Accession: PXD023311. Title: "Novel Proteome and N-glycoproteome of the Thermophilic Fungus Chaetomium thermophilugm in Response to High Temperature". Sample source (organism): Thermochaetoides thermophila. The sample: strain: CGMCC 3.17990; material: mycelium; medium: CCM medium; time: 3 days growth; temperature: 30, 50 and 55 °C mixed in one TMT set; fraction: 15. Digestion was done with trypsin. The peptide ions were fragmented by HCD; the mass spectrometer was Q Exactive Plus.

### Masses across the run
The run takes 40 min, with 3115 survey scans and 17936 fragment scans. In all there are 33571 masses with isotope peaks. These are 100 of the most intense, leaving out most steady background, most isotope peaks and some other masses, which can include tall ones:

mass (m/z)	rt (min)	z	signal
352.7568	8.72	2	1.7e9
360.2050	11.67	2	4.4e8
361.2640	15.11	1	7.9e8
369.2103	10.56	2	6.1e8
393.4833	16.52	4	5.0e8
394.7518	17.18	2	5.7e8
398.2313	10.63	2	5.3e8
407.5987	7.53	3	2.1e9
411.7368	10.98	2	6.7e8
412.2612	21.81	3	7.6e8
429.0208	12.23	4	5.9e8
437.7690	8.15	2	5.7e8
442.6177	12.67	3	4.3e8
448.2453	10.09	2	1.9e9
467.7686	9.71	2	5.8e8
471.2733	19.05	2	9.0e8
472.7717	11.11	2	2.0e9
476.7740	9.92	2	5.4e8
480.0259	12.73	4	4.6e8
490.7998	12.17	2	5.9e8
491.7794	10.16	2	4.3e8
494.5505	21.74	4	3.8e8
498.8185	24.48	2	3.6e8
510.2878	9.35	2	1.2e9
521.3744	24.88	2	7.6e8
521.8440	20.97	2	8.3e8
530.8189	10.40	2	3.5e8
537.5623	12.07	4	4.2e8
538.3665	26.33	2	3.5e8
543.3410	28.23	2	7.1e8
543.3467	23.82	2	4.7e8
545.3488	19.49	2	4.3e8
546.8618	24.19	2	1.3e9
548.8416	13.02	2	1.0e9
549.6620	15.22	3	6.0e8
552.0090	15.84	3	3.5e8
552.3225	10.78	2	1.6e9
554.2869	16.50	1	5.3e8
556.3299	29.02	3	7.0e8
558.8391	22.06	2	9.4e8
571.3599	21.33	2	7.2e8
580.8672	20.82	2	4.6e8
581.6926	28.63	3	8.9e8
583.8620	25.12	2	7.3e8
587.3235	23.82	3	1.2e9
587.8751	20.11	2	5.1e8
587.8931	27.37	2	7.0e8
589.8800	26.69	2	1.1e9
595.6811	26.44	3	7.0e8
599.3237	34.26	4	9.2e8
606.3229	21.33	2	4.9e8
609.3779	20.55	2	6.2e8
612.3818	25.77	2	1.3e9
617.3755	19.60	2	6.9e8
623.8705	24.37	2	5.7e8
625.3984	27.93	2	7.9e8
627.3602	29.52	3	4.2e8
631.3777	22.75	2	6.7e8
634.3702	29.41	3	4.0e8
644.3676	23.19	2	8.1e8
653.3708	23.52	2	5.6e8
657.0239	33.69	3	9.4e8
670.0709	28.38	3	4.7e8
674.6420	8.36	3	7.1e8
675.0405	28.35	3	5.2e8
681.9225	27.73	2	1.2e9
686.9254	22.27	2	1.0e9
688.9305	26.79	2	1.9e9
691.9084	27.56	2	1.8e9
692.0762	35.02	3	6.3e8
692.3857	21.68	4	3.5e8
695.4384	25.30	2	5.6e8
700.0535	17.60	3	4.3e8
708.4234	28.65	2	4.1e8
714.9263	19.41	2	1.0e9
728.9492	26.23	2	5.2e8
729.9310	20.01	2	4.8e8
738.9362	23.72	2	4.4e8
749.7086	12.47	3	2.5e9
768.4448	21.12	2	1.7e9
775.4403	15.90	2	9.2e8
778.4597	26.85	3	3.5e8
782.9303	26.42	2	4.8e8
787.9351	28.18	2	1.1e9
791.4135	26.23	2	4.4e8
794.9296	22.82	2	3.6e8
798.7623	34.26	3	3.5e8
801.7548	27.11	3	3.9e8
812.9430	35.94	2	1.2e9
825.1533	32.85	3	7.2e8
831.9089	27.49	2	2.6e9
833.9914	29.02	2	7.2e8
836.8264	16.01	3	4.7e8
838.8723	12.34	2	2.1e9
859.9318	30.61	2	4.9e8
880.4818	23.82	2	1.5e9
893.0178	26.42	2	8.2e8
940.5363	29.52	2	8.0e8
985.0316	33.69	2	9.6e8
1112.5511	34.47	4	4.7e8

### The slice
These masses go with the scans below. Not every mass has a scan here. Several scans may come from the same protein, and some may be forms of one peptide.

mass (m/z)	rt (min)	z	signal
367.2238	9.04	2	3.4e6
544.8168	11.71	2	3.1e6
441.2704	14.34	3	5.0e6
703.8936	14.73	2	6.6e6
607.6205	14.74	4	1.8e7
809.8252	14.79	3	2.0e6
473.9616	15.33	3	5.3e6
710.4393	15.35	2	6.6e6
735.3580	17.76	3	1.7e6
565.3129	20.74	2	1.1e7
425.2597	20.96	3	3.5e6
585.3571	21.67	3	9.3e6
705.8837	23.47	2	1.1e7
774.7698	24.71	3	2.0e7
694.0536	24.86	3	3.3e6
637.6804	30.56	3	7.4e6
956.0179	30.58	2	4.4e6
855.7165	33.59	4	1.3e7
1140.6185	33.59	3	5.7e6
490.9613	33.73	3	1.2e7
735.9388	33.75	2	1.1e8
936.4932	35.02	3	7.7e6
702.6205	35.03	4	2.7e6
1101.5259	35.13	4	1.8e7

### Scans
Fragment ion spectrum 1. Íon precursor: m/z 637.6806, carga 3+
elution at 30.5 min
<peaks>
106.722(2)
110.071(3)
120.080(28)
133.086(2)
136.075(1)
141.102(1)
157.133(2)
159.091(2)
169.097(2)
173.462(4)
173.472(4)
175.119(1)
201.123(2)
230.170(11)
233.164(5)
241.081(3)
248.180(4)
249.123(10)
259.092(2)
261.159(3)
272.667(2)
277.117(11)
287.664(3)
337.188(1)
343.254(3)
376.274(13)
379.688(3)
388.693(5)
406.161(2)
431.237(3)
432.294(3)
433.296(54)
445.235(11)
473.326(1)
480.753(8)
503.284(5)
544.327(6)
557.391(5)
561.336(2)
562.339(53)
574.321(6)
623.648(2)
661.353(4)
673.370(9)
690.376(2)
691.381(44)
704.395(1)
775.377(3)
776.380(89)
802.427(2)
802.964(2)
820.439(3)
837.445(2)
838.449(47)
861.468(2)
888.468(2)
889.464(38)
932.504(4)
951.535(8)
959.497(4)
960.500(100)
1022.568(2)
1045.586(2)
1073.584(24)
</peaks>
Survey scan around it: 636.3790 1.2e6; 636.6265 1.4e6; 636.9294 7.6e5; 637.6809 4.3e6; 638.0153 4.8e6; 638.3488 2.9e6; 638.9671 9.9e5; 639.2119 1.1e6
Matched peaks:
  376.27 y1+
  433.30 y2+
  562.34 y3+
  691.38 y4+
  838.45 y5+
  951.54 y6+
  1022.57 y7+
  343.25 b1+
  503.28 b2+
  574.32 b3+
  661.35 b4+
  776.38 b5+
  889.46 b6+
  960.50 b7+
  1073.58 b8+
  544.33 y3-H2O+
  272.67 y3-H2O++
  673.37 y4-H2O+
  337.19 y4-H2O++
  820.44 y5-H2O+
  861.47 a6+
  932.50 a7+
  1045.59 a8+
  233.16 int. IF-CO
  241.08 int. EE-H2O
  249.12 int. FE-CO
  259.09 int. EE
  261.16 int. IF
  277.12 int. FE
  406.16 int. FEE
  120.08 F immonium
  230.17 tag ion
Best match: [+229.1629]-LC[+57.0215]ASDIAIFEEGK[+229.1629]
Probability correct: 99%
From: BRO1 domain-containing protein (CTHT_0020270, G0S3A2, Chaetomium thermophilum)

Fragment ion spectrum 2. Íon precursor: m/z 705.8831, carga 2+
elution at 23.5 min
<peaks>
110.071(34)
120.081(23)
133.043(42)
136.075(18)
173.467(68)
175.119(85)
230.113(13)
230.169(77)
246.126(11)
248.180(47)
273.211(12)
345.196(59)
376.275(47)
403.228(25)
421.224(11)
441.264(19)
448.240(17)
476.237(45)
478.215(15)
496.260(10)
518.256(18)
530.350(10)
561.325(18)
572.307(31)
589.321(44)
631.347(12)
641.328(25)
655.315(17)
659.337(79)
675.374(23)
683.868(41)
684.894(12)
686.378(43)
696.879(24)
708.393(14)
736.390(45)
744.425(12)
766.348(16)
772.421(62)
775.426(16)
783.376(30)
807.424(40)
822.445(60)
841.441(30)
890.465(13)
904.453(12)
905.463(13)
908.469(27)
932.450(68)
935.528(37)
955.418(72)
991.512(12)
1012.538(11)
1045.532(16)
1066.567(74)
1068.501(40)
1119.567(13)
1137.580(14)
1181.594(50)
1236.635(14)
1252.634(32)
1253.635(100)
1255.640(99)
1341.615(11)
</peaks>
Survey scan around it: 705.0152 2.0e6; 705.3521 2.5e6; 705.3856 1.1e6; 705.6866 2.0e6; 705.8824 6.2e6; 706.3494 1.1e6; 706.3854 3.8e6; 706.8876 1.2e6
Matched peaks: -
Best match: unassigned

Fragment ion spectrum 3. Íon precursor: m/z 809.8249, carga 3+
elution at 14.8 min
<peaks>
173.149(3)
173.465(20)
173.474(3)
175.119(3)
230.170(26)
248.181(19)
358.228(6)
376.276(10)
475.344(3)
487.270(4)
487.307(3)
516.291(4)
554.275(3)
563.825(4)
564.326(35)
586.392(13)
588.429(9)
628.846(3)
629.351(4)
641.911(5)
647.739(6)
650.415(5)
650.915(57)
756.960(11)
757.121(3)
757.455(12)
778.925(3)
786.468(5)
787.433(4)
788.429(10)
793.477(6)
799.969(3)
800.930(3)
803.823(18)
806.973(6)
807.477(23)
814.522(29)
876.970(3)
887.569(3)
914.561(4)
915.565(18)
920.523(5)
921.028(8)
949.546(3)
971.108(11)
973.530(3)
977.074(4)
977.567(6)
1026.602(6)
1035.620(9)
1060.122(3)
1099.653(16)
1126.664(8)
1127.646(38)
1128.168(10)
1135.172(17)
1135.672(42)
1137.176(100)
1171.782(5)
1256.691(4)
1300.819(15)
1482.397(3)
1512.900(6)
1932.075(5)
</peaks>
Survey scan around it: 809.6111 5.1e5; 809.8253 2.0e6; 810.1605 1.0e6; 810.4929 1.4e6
Matched peaks:
  376.28 y1+
  475.34 y2+
  588.43 y3+
  814.52 y5+
  1171.78 y6+
  586.39 y6++
  1300.82 y7+
  650.92 y7++
  1512.90 y9+
  756.96 y9++
  971.11 y11++
  647.74 y11+++
  1035.62 y12++
  358.23 b1+
  487.27 b2+
  915.57 b4+
  1127.65 b6+
  564.33 b6++
  1256.69 b7+
  628.85 b7++
  807.48 b8++
  920.52 b10++
  977.07 b11++
  1026.60 b12++
  641.91 y7-H2O++
  887.57 a4+
  1099.65 a6+
  803.82 precursor-H2O+++
  487.31 int. EK[+229.1629]
  230.17 tag ion
  629.35 b7++ isotope
  757.46 y9++ isotope
  921.03 b10++ isotope
  977.57 b11++ isotope
Best match: [+229.1629]-QEAK[+229.1629]PN[+0.9840]EK[+229.1629]PELVK[+229.1629]
Probability correct: 99%
From: 40S ribosomal protein s15-like protein (CTHT_0009120, G0S084, Chaetomium thermophilum)

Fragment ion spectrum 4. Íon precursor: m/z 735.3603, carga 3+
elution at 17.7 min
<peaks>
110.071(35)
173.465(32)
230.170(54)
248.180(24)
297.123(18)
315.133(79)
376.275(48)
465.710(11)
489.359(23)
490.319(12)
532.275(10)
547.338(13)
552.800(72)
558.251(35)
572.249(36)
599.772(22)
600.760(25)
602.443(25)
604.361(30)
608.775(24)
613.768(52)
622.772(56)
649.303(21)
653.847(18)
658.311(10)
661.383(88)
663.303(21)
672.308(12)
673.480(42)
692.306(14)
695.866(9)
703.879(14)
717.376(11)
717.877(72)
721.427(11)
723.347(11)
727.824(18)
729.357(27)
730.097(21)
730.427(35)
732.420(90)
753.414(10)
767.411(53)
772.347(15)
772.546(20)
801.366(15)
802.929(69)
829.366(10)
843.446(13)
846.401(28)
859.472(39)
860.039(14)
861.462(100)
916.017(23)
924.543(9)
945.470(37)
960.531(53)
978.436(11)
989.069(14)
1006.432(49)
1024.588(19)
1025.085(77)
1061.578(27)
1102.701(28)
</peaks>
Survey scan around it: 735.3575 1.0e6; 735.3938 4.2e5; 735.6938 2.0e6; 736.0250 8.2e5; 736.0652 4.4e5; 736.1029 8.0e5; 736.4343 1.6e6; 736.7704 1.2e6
Matched peaks: -
Best match: unknown

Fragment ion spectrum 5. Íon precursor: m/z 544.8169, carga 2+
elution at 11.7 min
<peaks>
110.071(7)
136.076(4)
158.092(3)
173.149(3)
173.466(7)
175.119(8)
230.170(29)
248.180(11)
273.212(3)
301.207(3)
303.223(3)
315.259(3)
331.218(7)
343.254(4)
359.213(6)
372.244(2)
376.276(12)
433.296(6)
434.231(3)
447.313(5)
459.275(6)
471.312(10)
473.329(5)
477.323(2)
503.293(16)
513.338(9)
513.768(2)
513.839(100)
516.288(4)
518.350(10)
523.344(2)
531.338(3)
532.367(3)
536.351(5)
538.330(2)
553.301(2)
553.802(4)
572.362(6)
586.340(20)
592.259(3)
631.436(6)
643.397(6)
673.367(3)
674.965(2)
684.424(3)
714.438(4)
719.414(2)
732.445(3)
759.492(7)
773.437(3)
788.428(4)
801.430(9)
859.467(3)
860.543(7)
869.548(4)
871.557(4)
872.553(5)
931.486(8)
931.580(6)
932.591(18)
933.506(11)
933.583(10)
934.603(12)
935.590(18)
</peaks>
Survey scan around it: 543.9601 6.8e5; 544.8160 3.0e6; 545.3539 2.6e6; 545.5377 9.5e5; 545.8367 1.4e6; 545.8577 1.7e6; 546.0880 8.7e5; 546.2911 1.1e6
Matched peaks:
  175.12 y1+
  503.29 y4+
  788.43 y7+
  301.21 b1+
  372.24 b2+
  471.31 b3+
  586.34 b4+
  673.37 b5+
  801.43 b6+
  158.09 y1-NH3+
  273.21 a1+
  773.44 a6+
  230.17 tag ion
Best match: [+229.1629]-AAVDSQLR
Probability correct: 99%
From: Putative integral membrane protein (CTHT_0001930, G0RZ72, Chaetomium thermophilum)

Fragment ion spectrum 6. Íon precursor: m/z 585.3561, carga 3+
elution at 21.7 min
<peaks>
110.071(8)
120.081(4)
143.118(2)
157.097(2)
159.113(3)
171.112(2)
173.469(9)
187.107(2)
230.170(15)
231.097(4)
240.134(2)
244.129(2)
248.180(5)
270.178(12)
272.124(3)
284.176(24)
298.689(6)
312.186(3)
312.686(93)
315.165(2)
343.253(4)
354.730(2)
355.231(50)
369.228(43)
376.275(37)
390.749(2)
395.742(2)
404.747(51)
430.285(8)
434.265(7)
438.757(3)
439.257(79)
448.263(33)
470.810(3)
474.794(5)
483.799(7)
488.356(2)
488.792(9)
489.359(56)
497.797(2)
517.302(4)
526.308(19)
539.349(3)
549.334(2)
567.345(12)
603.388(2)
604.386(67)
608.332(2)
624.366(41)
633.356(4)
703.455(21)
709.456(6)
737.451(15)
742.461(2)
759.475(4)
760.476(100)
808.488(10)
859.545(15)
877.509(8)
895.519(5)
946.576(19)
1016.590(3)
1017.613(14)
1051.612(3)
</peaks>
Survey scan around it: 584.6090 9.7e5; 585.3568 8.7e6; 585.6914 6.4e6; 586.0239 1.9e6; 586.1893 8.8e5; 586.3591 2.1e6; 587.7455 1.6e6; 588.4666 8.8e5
Matched peaks:
  376.28 y1+
  489.36 y2+
  604.39 y3+
  703.46 y4+
  760.48 y5+
  859.55 y6+
  946.58 y7+
  1017.61 y8+
  343.25 b1+
  430.29 b2+
  567.35 b3+
  284.18 b3++
  624.37 b4+
  312.69 b4++
  737.45 b5+
  369.23 b5++
  808.49 b6+
  404.75 b6++
  895.52 b7+
  448.26 b7++
  497.80 b8++
  1051.61 b9+
  526.31 b9++
  633.36 b11++
  742.46 y5-H2O+
  549.33 b3-H2O+
  395.74 b6-H2O++
  877.51 b7-H2O+
  439.26 b7-H2O++
  488.79 b8-H2O++
  517.30 b9-H2O++
  539.35 a3+
  709.46 a5+
  143.12 int. GI-CO
  157.10 int. VG
  159.11 int. SV-CO
  171.11 int. GI
  187.11 int. SV
  244.13 int. SVG
  272.12 int. GVD
  315.17 int. ASVG
  110.07 H immonium
  230.17 tag ion
Best match: [+229.1629]-LSHGIASVGVDLK[+229.1629]
Probability correct: 99%
From: Serine-threonine kinase receptor-associated protein (CTHT_0004040, G0RZS7, Chaetomium thermophilum)

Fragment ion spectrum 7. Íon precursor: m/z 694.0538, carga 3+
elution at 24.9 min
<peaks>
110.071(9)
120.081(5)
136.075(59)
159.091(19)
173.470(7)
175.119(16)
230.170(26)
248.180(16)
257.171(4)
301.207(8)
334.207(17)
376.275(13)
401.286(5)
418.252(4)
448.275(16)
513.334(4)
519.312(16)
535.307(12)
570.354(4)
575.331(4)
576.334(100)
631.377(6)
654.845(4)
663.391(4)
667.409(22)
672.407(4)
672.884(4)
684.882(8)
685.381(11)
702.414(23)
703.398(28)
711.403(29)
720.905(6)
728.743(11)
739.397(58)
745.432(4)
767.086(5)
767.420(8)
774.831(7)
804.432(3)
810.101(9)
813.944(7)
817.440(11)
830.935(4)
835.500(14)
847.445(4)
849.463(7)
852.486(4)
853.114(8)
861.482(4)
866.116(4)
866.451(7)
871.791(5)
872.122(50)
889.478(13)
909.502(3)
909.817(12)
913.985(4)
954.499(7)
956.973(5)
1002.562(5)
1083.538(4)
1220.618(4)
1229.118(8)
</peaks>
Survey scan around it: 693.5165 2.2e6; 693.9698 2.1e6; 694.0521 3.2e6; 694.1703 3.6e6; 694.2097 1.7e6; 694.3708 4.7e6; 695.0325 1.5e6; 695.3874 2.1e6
Matched peaks:
  376.28 y1+
  513.33 y2+
  257.17 y2++
  570.35 y3+
  667.41 y4+
  334.21 y4++
  835.50 y6+
  418.25 y6++
  535.31 b3+
  703.40 b5+
  889.48 b6+
  1002.56 b7+
  685.38 b5-H2O+
  861.48 a6+
  110.07 H immonium
  120.08 F immonium
  159.09 W immonium
  230.17 tag ion
Best match: [+229.1629]-SFAPAWLNEPAPGHK[+229.1629]
Probability correct: 90%
From: Nucleoporin NUP82 (NUP82, G0S4F3, Chaetomium thermophilum)
Likely interfering peptide: [+229.1629]-AFAGYLGEEDK[+229.1629]EAWK[+229.1629]EHDATELIR (5+, m/z 693.97): y1+ 175.12, y3+ 401.29, b2+ 448.28, b3+ 519.31, b4+ 576.33, y5+ 631.38, y6+ 702.41, b5+ 739.40, y7+ 817.44, b6+ 852.49, b7+ 909.50, y8+ 954.50, y9+ 1083.54

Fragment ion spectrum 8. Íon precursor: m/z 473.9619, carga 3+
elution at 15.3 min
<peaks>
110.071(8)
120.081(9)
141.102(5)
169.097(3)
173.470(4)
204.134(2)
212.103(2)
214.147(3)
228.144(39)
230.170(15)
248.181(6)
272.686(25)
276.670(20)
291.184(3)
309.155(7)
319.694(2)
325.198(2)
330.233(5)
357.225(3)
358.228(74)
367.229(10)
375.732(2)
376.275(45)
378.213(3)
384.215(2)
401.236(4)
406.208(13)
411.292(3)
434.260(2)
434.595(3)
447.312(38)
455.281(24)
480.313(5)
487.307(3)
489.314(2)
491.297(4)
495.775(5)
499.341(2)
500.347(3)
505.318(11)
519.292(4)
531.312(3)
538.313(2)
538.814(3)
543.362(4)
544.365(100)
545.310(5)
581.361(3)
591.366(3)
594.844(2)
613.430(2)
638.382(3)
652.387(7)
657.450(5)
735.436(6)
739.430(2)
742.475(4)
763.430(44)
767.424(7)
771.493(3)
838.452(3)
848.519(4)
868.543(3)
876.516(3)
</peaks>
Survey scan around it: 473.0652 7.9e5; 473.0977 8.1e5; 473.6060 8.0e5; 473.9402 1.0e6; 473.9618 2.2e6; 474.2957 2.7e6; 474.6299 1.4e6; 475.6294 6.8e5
Matched peaks:
  376.28 y1+
  447.31 y2+
  544.37 y3+
  272.69 y3++
  657.45 y4+
  771.49 y5+
  868.54 y6+
  358.23 b2+
  455.28 b3+
  763.43 b6+
  876.52 b7+
  330.23 a2+
  735.44 a6+
  848.52 a7+
  141.10 int. AP-CO
  169.10 int. AP
  212.10 int. PN
  309.16 int. PPN
  406.21 int. PPPN
  519.29 int. PPPNL
  230.17 tag ion
Best match: [+229.1629]-GAPPPNLPAK[+229.1629]
Probability correct: 99%
From: U2 small nuclear ribonucleoprotein B'-like protein (CTHT_0054050, G0SBL9, Chaetomium thermophilum)
Likely interfering peptide: [+229.1629]-HLTGEFEK[+229.1629] (3+, m/z 473.61): b2+ 480.31, y2+ 505.32, b3+ 581.36, b4+ 638.38, y3+ 652.39, b5+ 767.42, y5+ 838.45

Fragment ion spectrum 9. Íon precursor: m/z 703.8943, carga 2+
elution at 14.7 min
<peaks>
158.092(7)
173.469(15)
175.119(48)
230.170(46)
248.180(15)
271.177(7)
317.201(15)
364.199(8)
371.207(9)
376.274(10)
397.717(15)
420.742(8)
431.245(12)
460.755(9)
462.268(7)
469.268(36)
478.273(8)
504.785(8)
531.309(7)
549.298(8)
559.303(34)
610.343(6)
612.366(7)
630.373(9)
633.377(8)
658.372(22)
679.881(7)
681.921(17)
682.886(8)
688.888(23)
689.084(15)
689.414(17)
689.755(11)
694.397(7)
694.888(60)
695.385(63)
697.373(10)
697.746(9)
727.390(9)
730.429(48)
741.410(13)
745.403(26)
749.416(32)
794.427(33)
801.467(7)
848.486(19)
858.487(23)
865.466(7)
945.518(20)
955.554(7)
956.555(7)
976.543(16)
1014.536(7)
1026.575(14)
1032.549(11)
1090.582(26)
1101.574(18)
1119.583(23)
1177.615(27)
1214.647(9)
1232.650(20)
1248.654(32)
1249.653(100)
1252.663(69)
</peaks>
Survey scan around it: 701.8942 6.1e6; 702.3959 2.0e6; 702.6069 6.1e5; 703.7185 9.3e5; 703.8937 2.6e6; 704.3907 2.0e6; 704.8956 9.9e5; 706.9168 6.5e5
Matched peaks:
  175.12 y1+
  462.27 y4+
  549.30 y5+
  749.42 y7+
  848.49 y8+
  976.54 y9+
  1090.58 y10+
  317.20 b1+
  431.25 b2+
  559.30 b3+
  658.37 b4+
  745.40 b5+
  858.49 b6+
  945.52 b7+
  1032.55 b8+
  1119.58 b9+
  158.09 y1-NH3+
  271.18 y2-NH3+
  727.39 b5-H2O+
  1014.54 b8-H2O+
  1101.57 b9-H2O+
  1214.65 b10-H2O+
  531.31 a3+
  630.37 a4+
  694.89 precursor-H2O++
  695.39 precursor-NH3++
  230.17 tag ion
Best match: [+229.1629]-SNQVSLSSSIR
Probability correct: 99%
From: BRO1 domain-containing protein (CTHT_0020270, G0S3A2, Chaetomium thermophilum)

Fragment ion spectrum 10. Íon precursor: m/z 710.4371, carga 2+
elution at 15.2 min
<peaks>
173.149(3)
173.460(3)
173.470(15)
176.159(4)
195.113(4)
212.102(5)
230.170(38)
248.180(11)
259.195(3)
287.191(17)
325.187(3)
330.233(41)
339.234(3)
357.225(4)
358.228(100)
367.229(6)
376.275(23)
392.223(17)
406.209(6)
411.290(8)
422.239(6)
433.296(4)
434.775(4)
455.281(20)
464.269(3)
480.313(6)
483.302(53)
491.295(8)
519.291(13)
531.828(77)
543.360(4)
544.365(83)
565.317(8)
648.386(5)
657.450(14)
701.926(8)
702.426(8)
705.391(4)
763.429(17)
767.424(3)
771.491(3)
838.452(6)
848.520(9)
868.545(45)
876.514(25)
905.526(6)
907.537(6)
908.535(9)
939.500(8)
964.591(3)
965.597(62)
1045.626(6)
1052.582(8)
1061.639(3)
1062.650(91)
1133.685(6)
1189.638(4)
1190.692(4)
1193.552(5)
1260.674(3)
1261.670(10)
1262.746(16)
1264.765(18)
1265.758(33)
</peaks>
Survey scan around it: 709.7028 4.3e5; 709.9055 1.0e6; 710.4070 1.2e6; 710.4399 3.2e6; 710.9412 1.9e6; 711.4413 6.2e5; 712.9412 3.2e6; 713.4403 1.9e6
Same neutral mass as scan 8, in a different charge state and at about the same time. Recurring here: scan 8's b3+, b6+, b7+, y1+, y3+, y4+, y5+ and y6+.
Matched peaks:
  376.28 y1+
  544.37 y3+
  657.45 y4+
  771.49 y5+
  868.55 y6+
  434.78 y6++
  965.60 y7+
  483.30 y7++
  1062.65 y8+
  531.83 y8++
  1133.69 y9+
  287.19 b1+
  358.23 b2+
  455.28 b3+
  763.43 b6+
  876.51 b7+
  1045.63 y8-NH3+
  259.20 a1+
  330.23 a2+
  848.52 a7+
  701.93 precursor-NH3++
  195.11 int. PP
  212.10 int. PN
  325.19 int. PNL
  406.21 int. PPPN
  422.24 int. PPNL
  519.29 int. PPPNL
  230.17 tag ion
  702.43 precursor-NH3++ isotope
Best match: [+229.1629]-GAPPPNLPAK[+229.1629]
Probability correct: 99%
From: U2 small nuclear ribonucleoprotein B'-like protein (CTHT_0054050, G0SBL9, Chaetomium thermophilum)
Likely interfering peptide: [+229.1629]-HLTGEFEK[+229.1629] (2+, m/z 709.91): b2+ 480.31, b5+ 767.42, y5+ 838.45, y6+ 939.50, y7+ 1052.58

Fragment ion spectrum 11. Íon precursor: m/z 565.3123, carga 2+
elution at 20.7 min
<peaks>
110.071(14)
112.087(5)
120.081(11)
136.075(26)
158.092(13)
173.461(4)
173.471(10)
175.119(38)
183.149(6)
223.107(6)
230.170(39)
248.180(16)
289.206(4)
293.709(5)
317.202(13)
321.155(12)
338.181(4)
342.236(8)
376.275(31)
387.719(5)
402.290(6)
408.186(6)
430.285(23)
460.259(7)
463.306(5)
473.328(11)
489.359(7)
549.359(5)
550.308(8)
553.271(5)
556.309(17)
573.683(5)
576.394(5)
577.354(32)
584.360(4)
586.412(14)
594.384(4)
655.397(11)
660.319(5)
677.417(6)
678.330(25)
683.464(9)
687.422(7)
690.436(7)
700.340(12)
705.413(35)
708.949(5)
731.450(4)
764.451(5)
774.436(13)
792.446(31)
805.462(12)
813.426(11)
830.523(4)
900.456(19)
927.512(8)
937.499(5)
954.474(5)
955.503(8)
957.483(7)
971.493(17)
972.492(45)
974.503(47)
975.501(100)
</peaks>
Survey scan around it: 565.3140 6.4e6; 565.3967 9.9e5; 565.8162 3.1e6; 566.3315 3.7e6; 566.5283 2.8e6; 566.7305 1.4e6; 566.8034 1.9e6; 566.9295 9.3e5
Matched peaks:
  175.12 y1+
  338.18 y2+
  553.27 y4+
  700.34 y5+
  813.43 y6+
  317.20 b1+
  430.29 b2+
  577.35 b3+
  705.41 b4+
  792.45 b5+
  955.50 b6+
  158.09 y1-NH3+
  321.16 y2-NH3+
  408.19 y3-NH3+
  774.44 b5-H2O+
  937.50 b6-H2O+
  289.21 a1+
  402.29 a2+
  549.36 a3+
  677.42 a4+
  764.45 a5+
  927.51 a6+
  556.31 precursor-H2O++
  112.09 R-NH3 immonium
  120.08 F immonium
  136.08 Y immonium
  230.17 tag ion
Best match: [+229.1629]-SLFQSYR
Probability correct: 99%
From: Uncharacterized protein (CTHT_0029690, G0S8F4, Chaetomium thermophilum)

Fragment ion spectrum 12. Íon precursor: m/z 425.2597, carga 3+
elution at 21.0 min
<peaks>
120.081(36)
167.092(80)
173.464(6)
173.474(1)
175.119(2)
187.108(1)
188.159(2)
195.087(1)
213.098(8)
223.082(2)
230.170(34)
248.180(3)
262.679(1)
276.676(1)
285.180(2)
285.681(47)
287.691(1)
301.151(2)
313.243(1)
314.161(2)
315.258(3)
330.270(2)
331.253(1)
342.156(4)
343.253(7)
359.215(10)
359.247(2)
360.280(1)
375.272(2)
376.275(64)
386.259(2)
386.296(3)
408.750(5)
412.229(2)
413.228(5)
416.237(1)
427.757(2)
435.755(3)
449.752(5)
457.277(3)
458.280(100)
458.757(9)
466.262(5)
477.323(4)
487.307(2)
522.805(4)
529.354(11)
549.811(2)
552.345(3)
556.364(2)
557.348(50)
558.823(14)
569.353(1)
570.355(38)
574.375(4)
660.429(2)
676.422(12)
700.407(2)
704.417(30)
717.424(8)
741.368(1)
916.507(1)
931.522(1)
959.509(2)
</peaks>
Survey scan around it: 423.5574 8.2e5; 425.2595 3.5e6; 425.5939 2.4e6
Matched peaks:
  376.28 y1+
  477.32 y2+
  574.38 y3+
  287.69 y3++
  408.75 y5++
  931.52 y6+
  343.25 b1+
  458.28 b2+
  700.41 b4+
  359.25 y1-NH3+
  556.36 y3-H2O+
  557.35 y3-NH3+
  315.26 a1+
  230.17 tag ion
Best match: [+229.1629]-LDLEPTK[+229.1629]
Probability correct: 90%
From: Spt20-like SEP domain-containing protein (CTHT_0007190, G0RYM2, Chaetomium thermophilum)

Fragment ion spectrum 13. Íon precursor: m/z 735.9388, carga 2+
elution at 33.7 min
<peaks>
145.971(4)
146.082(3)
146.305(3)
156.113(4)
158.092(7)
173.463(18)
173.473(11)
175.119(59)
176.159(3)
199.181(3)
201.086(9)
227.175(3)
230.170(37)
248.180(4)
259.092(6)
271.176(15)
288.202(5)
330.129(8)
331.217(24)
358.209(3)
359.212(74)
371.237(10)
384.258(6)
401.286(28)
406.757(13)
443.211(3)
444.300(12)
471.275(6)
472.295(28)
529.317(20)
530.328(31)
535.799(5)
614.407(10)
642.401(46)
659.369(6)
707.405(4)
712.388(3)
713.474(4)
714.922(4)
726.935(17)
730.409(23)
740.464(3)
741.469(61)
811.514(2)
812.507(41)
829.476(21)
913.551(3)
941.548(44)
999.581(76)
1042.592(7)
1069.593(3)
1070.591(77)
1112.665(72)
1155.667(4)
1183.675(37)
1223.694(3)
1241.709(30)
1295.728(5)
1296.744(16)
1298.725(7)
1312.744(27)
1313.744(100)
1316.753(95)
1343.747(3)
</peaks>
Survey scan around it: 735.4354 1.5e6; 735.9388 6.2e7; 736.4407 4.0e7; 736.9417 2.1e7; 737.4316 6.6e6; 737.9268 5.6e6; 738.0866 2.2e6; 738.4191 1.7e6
Matched peaks:
  175.12 y1+
  288.20 y2+
  401.29 y3+
  530.33 y4+
  659.37 y5+
  730.41 y6+
  829.48 y7+
  999.58 y9+
  1112.67 y10+
  359.21 b1+
  472.30 b2+
  529.32 b3+
  642.40 b4+
  741.47 b5+
  812.51 b6+
  941.55 b7+
  1070.59 b8+
  1183.68 b9+
  158.09 y1-NH3+
  271.18 y2-NH3+
  384.26 y3-NH3+
  331.22 a1+
  444.30 a2+
  614.41 a4+
  713.47 a5+
  913.55 a7+
  1042.59 a8+
  726.94 precursor-H2O++
  199.18 int. LL-CO
  201.09 int. AE
  227.18 int. LL
  259.09 int. EE
  330.13 int. AEE
  443.21 int. AEEL
  230.17 tag ion
Best match: [+229.1629]-EIGLVAEELLR
Probability correct: 99%
From: Mitochondrial respiratory chain complexes assembly protein rca1-like protein (CTHT_0029080, G0S820, Chaetomium thermophilum)

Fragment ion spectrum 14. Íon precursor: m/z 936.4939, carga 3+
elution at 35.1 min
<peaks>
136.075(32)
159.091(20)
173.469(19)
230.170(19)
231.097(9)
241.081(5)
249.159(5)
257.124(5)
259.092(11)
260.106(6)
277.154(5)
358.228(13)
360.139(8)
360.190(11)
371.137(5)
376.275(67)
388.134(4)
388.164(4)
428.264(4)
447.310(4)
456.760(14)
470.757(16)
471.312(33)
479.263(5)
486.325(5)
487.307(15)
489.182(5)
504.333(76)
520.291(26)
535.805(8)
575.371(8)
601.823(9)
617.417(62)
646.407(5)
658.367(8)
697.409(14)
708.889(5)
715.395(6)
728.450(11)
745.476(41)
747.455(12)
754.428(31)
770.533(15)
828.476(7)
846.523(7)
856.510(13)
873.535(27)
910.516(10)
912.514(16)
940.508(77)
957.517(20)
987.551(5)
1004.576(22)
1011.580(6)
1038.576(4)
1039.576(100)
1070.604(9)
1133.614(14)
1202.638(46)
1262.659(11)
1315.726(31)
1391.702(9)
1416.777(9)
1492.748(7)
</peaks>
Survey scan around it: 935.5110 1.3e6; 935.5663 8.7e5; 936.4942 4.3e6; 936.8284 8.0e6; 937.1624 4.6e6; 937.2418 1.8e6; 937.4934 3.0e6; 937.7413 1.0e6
Matched peaks:
  376.28 y1+
  504.33 y2+
  617.42 y3+
  745.48 y4+
  873.54 y5+
  1004.58 y6+
  1133.61 y7+
  1262.66 y8+
  1391.70 y9+
  1492.75 y10+
  358.23 b1+
  471.31 b2+
  697.41 b4+
  754.43 b5+
  940.51 b6+
  1039.58 b7+
  1202.64 b8+
  1315.73 b9+
  1416.78 b10+
  486.33 y2-H2O+
  487.31 y2-NH3+
  728.45 y4-NH3+
  856.51 y5-NH3+
  987.55 y6-NH3+
  912.51 a6+
  1011.58 a7+
  231.10 int. TE
  241.08 int. EE-H2O
  249.16 int. YL-CO
  257.12 int. QQ
  259.09 int. EE
  260.11 int. MQ
  277.15 int. YL
  360.14 int. TEE
  388.13 int. EEE
  388.16 int. MQQ
  489.18 int. TEEE
  136.08 Y immonium
  159.09 W immonium
  230.17 tag ion
Best match: [+229.1629]-QLPEGWVYLTEEEMQQLQK[+229.1629]
Probability correct: 99%
From: Mitochondrial respiratory chain complexes assembly protein rca1-like protein (CTHT_0029080, G0S820, Chaetomium thermophilum)

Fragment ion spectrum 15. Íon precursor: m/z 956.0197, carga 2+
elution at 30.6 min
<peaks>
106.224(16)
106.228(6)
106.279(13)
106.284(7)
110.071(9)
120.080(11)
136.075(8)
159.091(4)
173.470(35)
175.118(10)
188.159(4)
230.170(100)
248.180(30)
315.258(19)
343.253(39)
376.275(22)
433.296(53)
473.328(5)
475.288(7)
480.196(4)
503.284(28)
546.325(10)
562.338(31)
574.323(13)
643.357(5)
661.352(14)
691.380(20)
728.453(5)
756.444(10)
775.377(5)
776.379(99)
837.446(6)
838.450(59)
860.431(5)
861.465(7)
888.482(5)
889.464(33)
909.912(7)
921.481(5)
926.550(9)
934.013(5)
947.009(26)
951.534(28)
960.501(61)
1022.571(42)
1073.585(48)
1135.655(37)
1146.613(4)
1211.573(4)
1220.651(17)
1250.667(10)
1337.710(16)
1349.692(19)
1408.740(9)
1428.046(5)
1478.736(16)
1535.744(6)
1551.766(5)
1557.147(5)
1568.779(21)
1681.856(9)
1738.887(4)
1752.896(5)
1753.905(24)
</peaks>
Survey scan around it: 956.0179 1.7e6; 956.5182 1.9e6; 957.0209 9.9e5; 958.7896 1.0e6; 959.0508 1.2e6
Same neutral mass as scan 1, in a different charge state and at about the same time. Shared peaks include scan 1's b8+, y1+, y2+, y3+, y4+, y5+, y6+ and y7+.
Matched peaks:
  376.28 y1+
  433.30 y2+
  562.34 y3+
  691.38 y4+
  838.45 y5+
  951.53 y6+
  1022.57 y7+
  1135.66 y8+
  1337.71 y10+
  1408.74 y11+
  1568.78 y12+
  343.25 b1+
  503.28 b2+
  574.32 b3+
  661.35 b4+
  776.38 b5+
  889.46 b6+
  960.50 b7+
  1073.59 b8+
  1220.65 b9+
  1349.69 b10+
  1478.74 b11+
  1535.74 b12+
  1551.77 y12-NH3+
  315.26 a1+
  475.29 a2+
  546.33 a3+
  861.47 a6+
  947.01 precursor-H2O++
  120.08 F immonium
  230.17 tag ion
Best match: [+229.1629]-LC[+57.0215]ASDIAIFEEGK[+229.1629]
Probability correct: 99%
From: BRO1 domain-containing protein (CTHT_0020270, G0S3A2, Chaetomium thermophilum)

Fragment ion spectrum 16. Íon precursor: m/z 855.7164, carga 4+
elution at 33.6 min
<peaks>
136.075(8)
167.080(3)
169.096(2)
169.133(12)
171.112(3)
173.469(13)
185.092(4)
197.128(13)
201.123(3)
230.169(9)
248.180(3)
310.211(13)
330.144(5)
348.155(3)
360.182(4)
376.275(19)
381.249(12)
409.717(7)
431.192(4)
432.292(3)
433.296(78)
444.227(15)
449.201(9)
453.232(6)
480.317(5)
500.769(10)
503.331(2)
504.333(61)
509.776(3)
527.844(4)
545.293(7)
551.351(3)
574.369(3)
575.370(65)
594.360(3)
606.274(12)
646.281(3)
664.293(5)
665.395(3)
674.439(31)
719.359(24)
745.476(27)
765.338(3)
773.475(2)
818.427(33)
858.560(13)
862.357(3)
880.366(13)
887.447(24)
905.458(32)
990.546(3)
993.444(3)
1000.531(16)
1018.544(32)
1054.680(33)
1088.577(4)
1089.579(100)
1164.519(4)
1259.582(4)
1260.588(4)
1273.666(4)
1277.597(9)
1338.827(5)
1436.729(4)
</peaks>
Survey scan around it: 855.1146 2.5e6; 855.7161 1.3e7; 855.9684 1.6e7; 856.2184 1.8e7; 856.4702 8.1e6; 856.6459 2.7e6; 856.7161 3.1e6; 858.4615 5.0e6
Matched peaks:
  376.28 y1+
  433.30 y2+
  504.33 y3+
  575.37 y4+
  674.44 y5+
  745.48 y6+
  858.56 y7+
  1054.68 y9+
  527.84 y9++
  1338.83 y13+
  606.27 b3+
  719.36 b4+
  818.43 b5+
  905.46 b6+
  1018.54 b7+
  1089.58 b8+
  1273.67 b10+
  1436.73 b11+
  887.45 b6-H2O+
  1000.53 b7-H2O+
  990.55 a7+
  167.08 int. PS-H2O
  169.10 int. AP
  169.13 int. PV-CO
  171.11 int. IG
  185.09 int. PS
  197.13 int. PV
  201.12 int. SL
  310.21 int. LPV
  330.14 int. PSY-H2O
  348.16 int. PSY
  381.25 int. PVLA
  449.20 int. PSYT
  480.32 int. PVLAV
  551.35 int. PVLAVA
  664.29 int. PSYTSQ
  136.08 Y immonium
  230.17 tag ion
Best match: [+229.1629]-SC[+57.0215]ELVSLAPSYTSQTDIGGGLPVLAVAAGK[+229.1629]
Probability correct: 99%
From: Serine-threonine kinase receptor-associated protein (CTHT_0004040, G0RZS7, Chaetomium thermophilum)

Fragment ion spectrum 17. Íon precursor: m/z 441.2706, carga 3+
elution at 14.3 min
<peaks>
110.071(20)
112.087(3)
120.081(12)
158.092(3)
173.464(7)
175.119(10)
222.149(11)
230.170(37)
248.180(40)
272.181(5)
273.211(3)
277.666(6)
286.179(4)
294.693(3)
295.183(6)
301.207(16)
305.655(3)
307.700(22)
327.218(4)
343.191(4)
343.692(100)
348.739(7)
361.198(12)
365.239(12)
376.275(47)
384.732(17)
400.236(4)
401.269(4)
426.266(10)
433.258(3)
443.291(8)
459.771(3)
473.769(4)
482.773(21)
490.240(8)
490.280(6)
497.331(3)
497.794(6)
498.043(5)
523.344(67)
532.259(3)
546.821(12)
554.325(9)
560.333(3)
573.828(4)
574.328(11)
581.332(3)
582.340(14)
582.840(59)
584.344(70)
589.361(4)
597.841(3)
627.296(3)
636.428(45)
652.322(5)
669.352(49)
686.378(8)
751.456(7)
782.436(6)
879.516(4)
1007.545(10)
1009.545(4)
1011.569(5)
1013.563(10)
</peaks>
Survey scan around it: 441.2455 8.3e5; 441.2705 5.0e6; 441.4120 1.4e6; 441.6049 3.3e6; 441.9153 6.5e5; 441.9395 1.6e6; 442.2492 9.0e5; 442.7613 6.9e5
Matched peaks:
  376.28 y1+
  523.34 y2+
  636.43 y3+
  751.46 y4+
  879.52 y5+
  443.29 b2+
  222.15 b2++
  286.18 b3++
  686.38 b4+
  343.69 b4++
  400.24 b5++
  473.77 b6++
  426.27 b2-NH3+
  554.33 b3-NH3+
  277.67 b3-NH3++
  669.35 b4-NH3+
  782.44 b5-NH3+
  112.09 R-NH3 immonium
  120.08 F immonium
  230.17 tag ion
Best match: [+229.1629]-GRQDIFK[+229.1629]
Probability correct: 99%
From: Mitochondrial respiratory chain complexes assembly protein rca1-like protein (CTHT_0029080, G0S820, Chaetomium thermophilum)

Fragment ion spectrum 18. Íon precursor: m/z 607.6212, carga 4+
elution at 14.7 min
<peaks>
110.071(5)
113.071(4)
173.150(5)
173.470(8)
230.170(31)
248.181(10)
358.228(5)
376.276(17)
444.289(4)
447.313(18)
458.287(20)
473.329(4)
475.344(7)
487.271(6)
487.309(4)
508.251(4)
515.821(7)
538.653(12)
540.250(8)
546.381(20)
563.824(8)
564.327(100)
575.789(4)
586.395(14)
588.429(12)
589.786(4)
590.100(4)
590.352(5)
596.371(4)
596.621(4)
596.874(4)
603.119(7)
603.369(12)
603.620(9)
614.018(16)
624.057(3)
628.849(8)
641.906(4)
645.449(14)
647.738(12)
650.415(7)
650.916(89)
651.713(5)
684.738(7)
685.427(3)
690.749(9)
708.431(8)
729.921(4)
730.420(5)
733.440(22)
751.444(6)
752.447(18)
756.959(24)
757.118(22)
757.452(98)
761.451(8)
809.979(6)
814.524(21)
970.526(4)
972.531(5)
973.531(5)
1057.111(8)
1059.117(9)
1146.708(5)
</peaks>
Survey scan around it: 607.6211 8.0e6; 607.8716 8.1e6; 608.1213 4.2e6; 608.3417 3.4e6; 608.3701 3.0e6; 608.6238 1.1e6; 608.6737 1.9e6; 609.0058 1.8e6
Same neutral mass as scan 3, at another charge and at about the same time. Recurring here: that scan's y1+, y2+, y3+, y5+, y6++, y7++, y9++ and y11+++.
Matched peaks:
  376.28 y1+
  475.34 y2+
  588.43 y3+
  814.52 y5+
  586.40 y6++
  650.92 y7++
  708.43 y8++
  756.96 y9++
  624.06 y10+++
  647.74 y11+++
  690.75 y12+++
  358.23 b1+
  487.27 b2+
  458.29 b4++
  564.33 b6++
  628.85 b7++
  538.65 b8+++
  614.02 b10+++
  651.71 b11+++
  684.74 b12+++
  641.91 y7-H2O++
  603.12 precursor-H2O++++
  603.37 precursor-NH3++++
  487.31 int. EK[+229.1629]
  230.17 tag ion
  603.62 precursor-NH3++++ isotope
Best match: [+229.1629]-QEAK[+229.1629]PN[+0.9840]EK[+229.1629]PELVK[+229.1629]
Probability correct: 99%
From: 40S ribosomal protein s15-like protein (CTHT_0009120, G0S084, Chaetomium thermophilum)

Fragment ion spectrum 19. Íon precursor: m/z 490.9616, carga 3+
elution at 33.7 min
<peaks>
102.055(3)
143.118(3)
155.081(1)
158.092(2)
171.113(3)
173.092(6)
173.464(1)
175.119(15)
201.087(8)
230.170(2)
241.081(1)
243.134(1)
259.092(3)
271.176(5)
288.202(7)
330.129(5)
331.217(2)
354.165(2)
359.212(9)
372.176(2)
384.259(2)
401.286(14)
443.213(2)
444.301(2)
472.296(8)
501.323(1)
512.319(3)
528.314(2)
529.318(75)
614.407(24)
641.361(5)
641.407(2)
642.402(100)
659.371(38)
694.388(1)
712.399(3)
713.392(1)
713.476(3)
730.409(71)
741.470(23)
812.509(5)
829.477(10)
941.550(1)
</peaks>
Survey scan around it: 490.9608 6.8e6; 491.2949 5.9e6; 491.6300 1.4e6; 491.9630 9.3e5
The same neutral mass as scan 13, in a different charge state and at about the same time. Recurring here: that scan's b6+, b7+, y1+, y2+, y3+, y5+, y6+ and y7+.
Matched peaks:
  175.12 y1+
  288.20 y2+
  401.29 y3+
  659.37 y5+
  730.41 y6+
  829.48 y7+
  359.21 b1+
  472.30 b2+
  529.32 b3+
  642.40 b4+
  741.47 b5+
  812.51 b6+
  941.55 b7+
  158.09 y1-NH3+
  271.18 y2-NH3+
  384.26 y3-NH3+
  512.32 y4-H2O+
  641.36 y5-H2O+
  712.40 y6-H2O+
  331.22 a1+
  444.30 a2+
  501.32 a3+
  614.41 a4+
  713.48 a5+
  143.12 int. IG-CO
  171.11 int. IG
  173.09 int. AE-CO
  201.09 int. AE
  241.08 int. EE-H2O
  243.13 int. EL
  259.09 int. EE
  330.13 int. AEE
  354.17 int. EEL-H2O
  372.18 int. EEL
  443.21 int. AEEL
  102.06 E immonium
  230.17 tag ion
Best match: [+229.1629]-EIGLVAEELLR
Probability correct: 99%
From: Mitochondrial respiratory chain complexes assembly protein rca1-like protein (CTHT_0029080, G0S820, Chaetomium thermophilum)

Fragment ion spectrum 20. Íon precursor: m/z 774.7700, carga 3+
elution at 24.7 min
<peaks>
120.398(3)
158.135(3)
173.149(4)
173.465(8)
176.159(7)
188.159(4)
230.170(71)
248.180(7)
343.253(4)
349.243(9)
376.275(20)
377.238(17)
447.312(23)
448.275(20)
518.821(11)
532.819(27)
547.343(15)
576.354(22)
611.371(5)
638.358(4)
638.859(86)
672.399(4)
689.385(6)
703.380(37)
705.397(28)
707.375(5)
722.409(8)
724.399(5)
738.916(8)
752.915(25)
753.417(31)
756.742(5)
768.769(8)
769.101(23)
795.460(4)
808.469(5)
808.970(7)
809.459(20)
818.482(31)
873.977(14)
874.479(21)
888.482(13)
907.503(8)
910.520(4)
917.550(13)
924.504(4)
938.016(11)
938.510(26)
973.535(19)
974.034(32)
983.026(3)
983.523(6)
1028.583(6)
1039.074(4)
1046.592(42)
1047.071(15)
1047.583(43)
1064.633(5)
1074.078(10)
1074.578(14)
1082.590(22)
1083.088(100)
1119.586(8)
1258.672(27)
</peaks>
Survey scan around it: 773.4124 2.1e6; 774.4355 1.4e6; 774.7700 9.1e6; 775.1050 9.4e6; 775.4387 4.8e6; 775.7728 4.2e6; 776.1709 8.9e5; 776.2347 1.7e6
Matched peaks:
  376.28 y1+
  447.31 y2+
  576.35 y3+
  705.40 y4+
  818.48 y5+
  917.55 y6+
  1046.59 y7+
  1258.67 y9+
  808.47 y10++
  888.48 y11++
  938.02 y12++
  973.54 y13++
  377.24 b1+
  448.28 b2+
  547.34 b3+
  707.38 b4+
  1064.63 b5+
  532.82 b5++
  638.86 b7++
  703.38 b8++
  752.92 b9++
  809.46 b10++
  873.98 b11++
  1028.58 y7-H2O+
  349.24 a1+
  768.77 precursor-H2O+++
  769.10 precursor-NH3+++
  230.17 tag ion
  753.42 b9++ isotope
  808.97 y10++ isotope
  874.48 b11++ isotope
  974.03 y13++ isotope
Best match: [+229.1629]-FAVC[+57.0215]K[+229.1629]PDEVLEEAK[+229.1629]
Probability correct: 99%
From: Aminotransferase-like protein (CTHT_0001820, G0RZ61, Chaetomium thermophilum)

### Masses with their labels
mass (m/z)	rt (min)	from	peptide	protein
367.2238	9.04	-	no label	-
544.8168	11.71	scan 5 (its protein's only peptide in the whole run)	[+229.1629]-AAVDSQLR	Putative integral membrane protein (G0RZ72) (rests on one peptide)
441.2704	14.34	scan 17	[+229.1629]-GRQDIFK[+229.1629]	Mitochondrial respiratory chain complexes assembly protein rca1-like protein (G0S820)
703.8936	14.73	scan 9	[+229.1629]-SNQVSLSSSIR	BRO1 domain-containing protein (G0S3A2)
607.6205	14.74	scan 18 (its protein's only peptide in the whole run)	[+229.1629]-QEAK[+229.1629]PN[+0.9840]EK[+229.1629]PELVK[+229.1629]	40S ribosomal protein s15-like protein (G0S084) (rests on one peptide)
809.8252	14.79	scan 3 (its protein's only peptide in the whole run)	[+229.1629]-QEAK[+229.1629]PN[+0.9840]EK[+229.1629]PELVK[+229.1629]	40S ribosomal protein s15-like protein (G0S084) (rests on one peptide)
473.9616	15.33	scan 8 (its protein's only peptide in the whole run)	[+229.1629]-GAPPPNLPAK[+229.1629]	U2 small nuclear ribonucleoprotein B'-like protein (G0SBL9) (rests on one peptide)
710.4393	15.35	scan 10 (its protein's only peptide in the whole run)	[+229.1629]-GAPPPNLPAK[+229.1629]	U2 small nuclear ribonucleoprotein B'-like protein (G0SBL9) (rests on one peptide)
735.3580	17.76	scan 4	no label	-
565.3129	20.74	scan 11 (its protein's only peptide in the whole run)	[+229.1629]-SLFQSYR	Uncharacterized protein (G0S8F4) (rests on one peptide)
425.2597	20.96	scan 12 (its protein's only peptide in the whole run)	[+229.1629]-LDLEPTK[+229.1629]	Spt20-like SEP domain-containing protein (G0RYM2) (rests on one peptide)
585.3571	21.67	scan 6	[+229.1629]-LSHGIASVGVDLK[+229.1629]	Serine-threonine kinase receptor-associated protein (G0RZS7)
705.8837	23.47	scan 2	no label	-
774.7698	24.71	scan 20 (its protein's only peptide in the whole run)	[+229.1629]-FAVC[+57.0215]K[+229.1629]PDEVLEEAK[+229.1629]	Aminotransferase-like protein (G0RZ61) (rests on one peptide)
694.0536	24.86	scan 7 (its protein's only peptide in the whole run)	[+229.1629]-SFAPAWLNEPAPGHK[+229.1629]	NUP82 (rests on one peptide)
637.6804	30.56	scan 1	[+229.1629]-LC[+57.0215]ASDIAIFEEGK[+229.1629]	BRO1 domain-containing protein (G0S3A2)
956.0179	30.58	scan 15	[+229.1629]-LC[+57.0215]ASDIAIFEEGK[+229.1629]	BRO1 domain-containing protein (G0S3A2)
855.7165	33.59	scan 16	[+229.1629]-SC[+57.0215]ELVSLAPSYTSQTDIGGGLPVLAVAAGK[+229.1629]	Serine-threonine kinase receptor-associated protein (G0RZS7)
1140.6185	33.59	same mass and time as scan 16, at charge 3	[+229.1629]-SC[+57.0215]ELVSLAPSYTSQTDIGGGLPVLAVAAGK[+229.1629]	Serine-threonine kinase receptor-associated protein (G0RZS7)
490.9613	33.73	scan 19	[+229.1629]-EIGLVAEELLR	Mitochondrial respiratory chain complexes assembly protein rca1-like protein (G0S820)
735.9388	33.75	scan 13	[+229.1629]-EIGLVAEELLR	Mitochondrial respiratory chain complexes assembly protein rca1-like protein (G0S820)
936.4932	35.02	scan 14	[+229.1629]-QLPEGWVYLTEEEMQQLQK[+229.1629]	Mitochondrial respiratory chain complexes assembly protein rca1-like protein (G0S820)
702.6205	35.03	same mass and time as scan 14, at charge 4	[+229.1629]-QLPEGWVYLTEEEMQQLQK[+229.1629]	Mitochondrial respiratory chain complexes assembly protein rca1-like protein (G0S820)
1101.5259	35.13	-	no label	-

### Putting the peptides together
- Scans 1, 9 and 15: 2 peptides of BRO1 domain-containing protein (CTHT_0020270, G0S3A2, Chaetomium thermophilum). These scans cover residues 14-24 and 453-465 of its 889 residues.
- Scans 6 and 16: 2 peptides of Serine-threonine kinase receptor-associated protein (CTHT_0004040, G0RZS7, Chaetomium thermophilum). These scans cover residues 215-244 and 263-275 of its 354 residues.
- Scans 13, 14, 17 and 19: 3 peptides of Mitochondrial respiratory chain complexes assembly protein rca1-like protein (CTHT_0029080, G0S820, Chaetomium thermophilum). These scans cover residues 71-89, 634-640 and 871-881 of its 953 residues.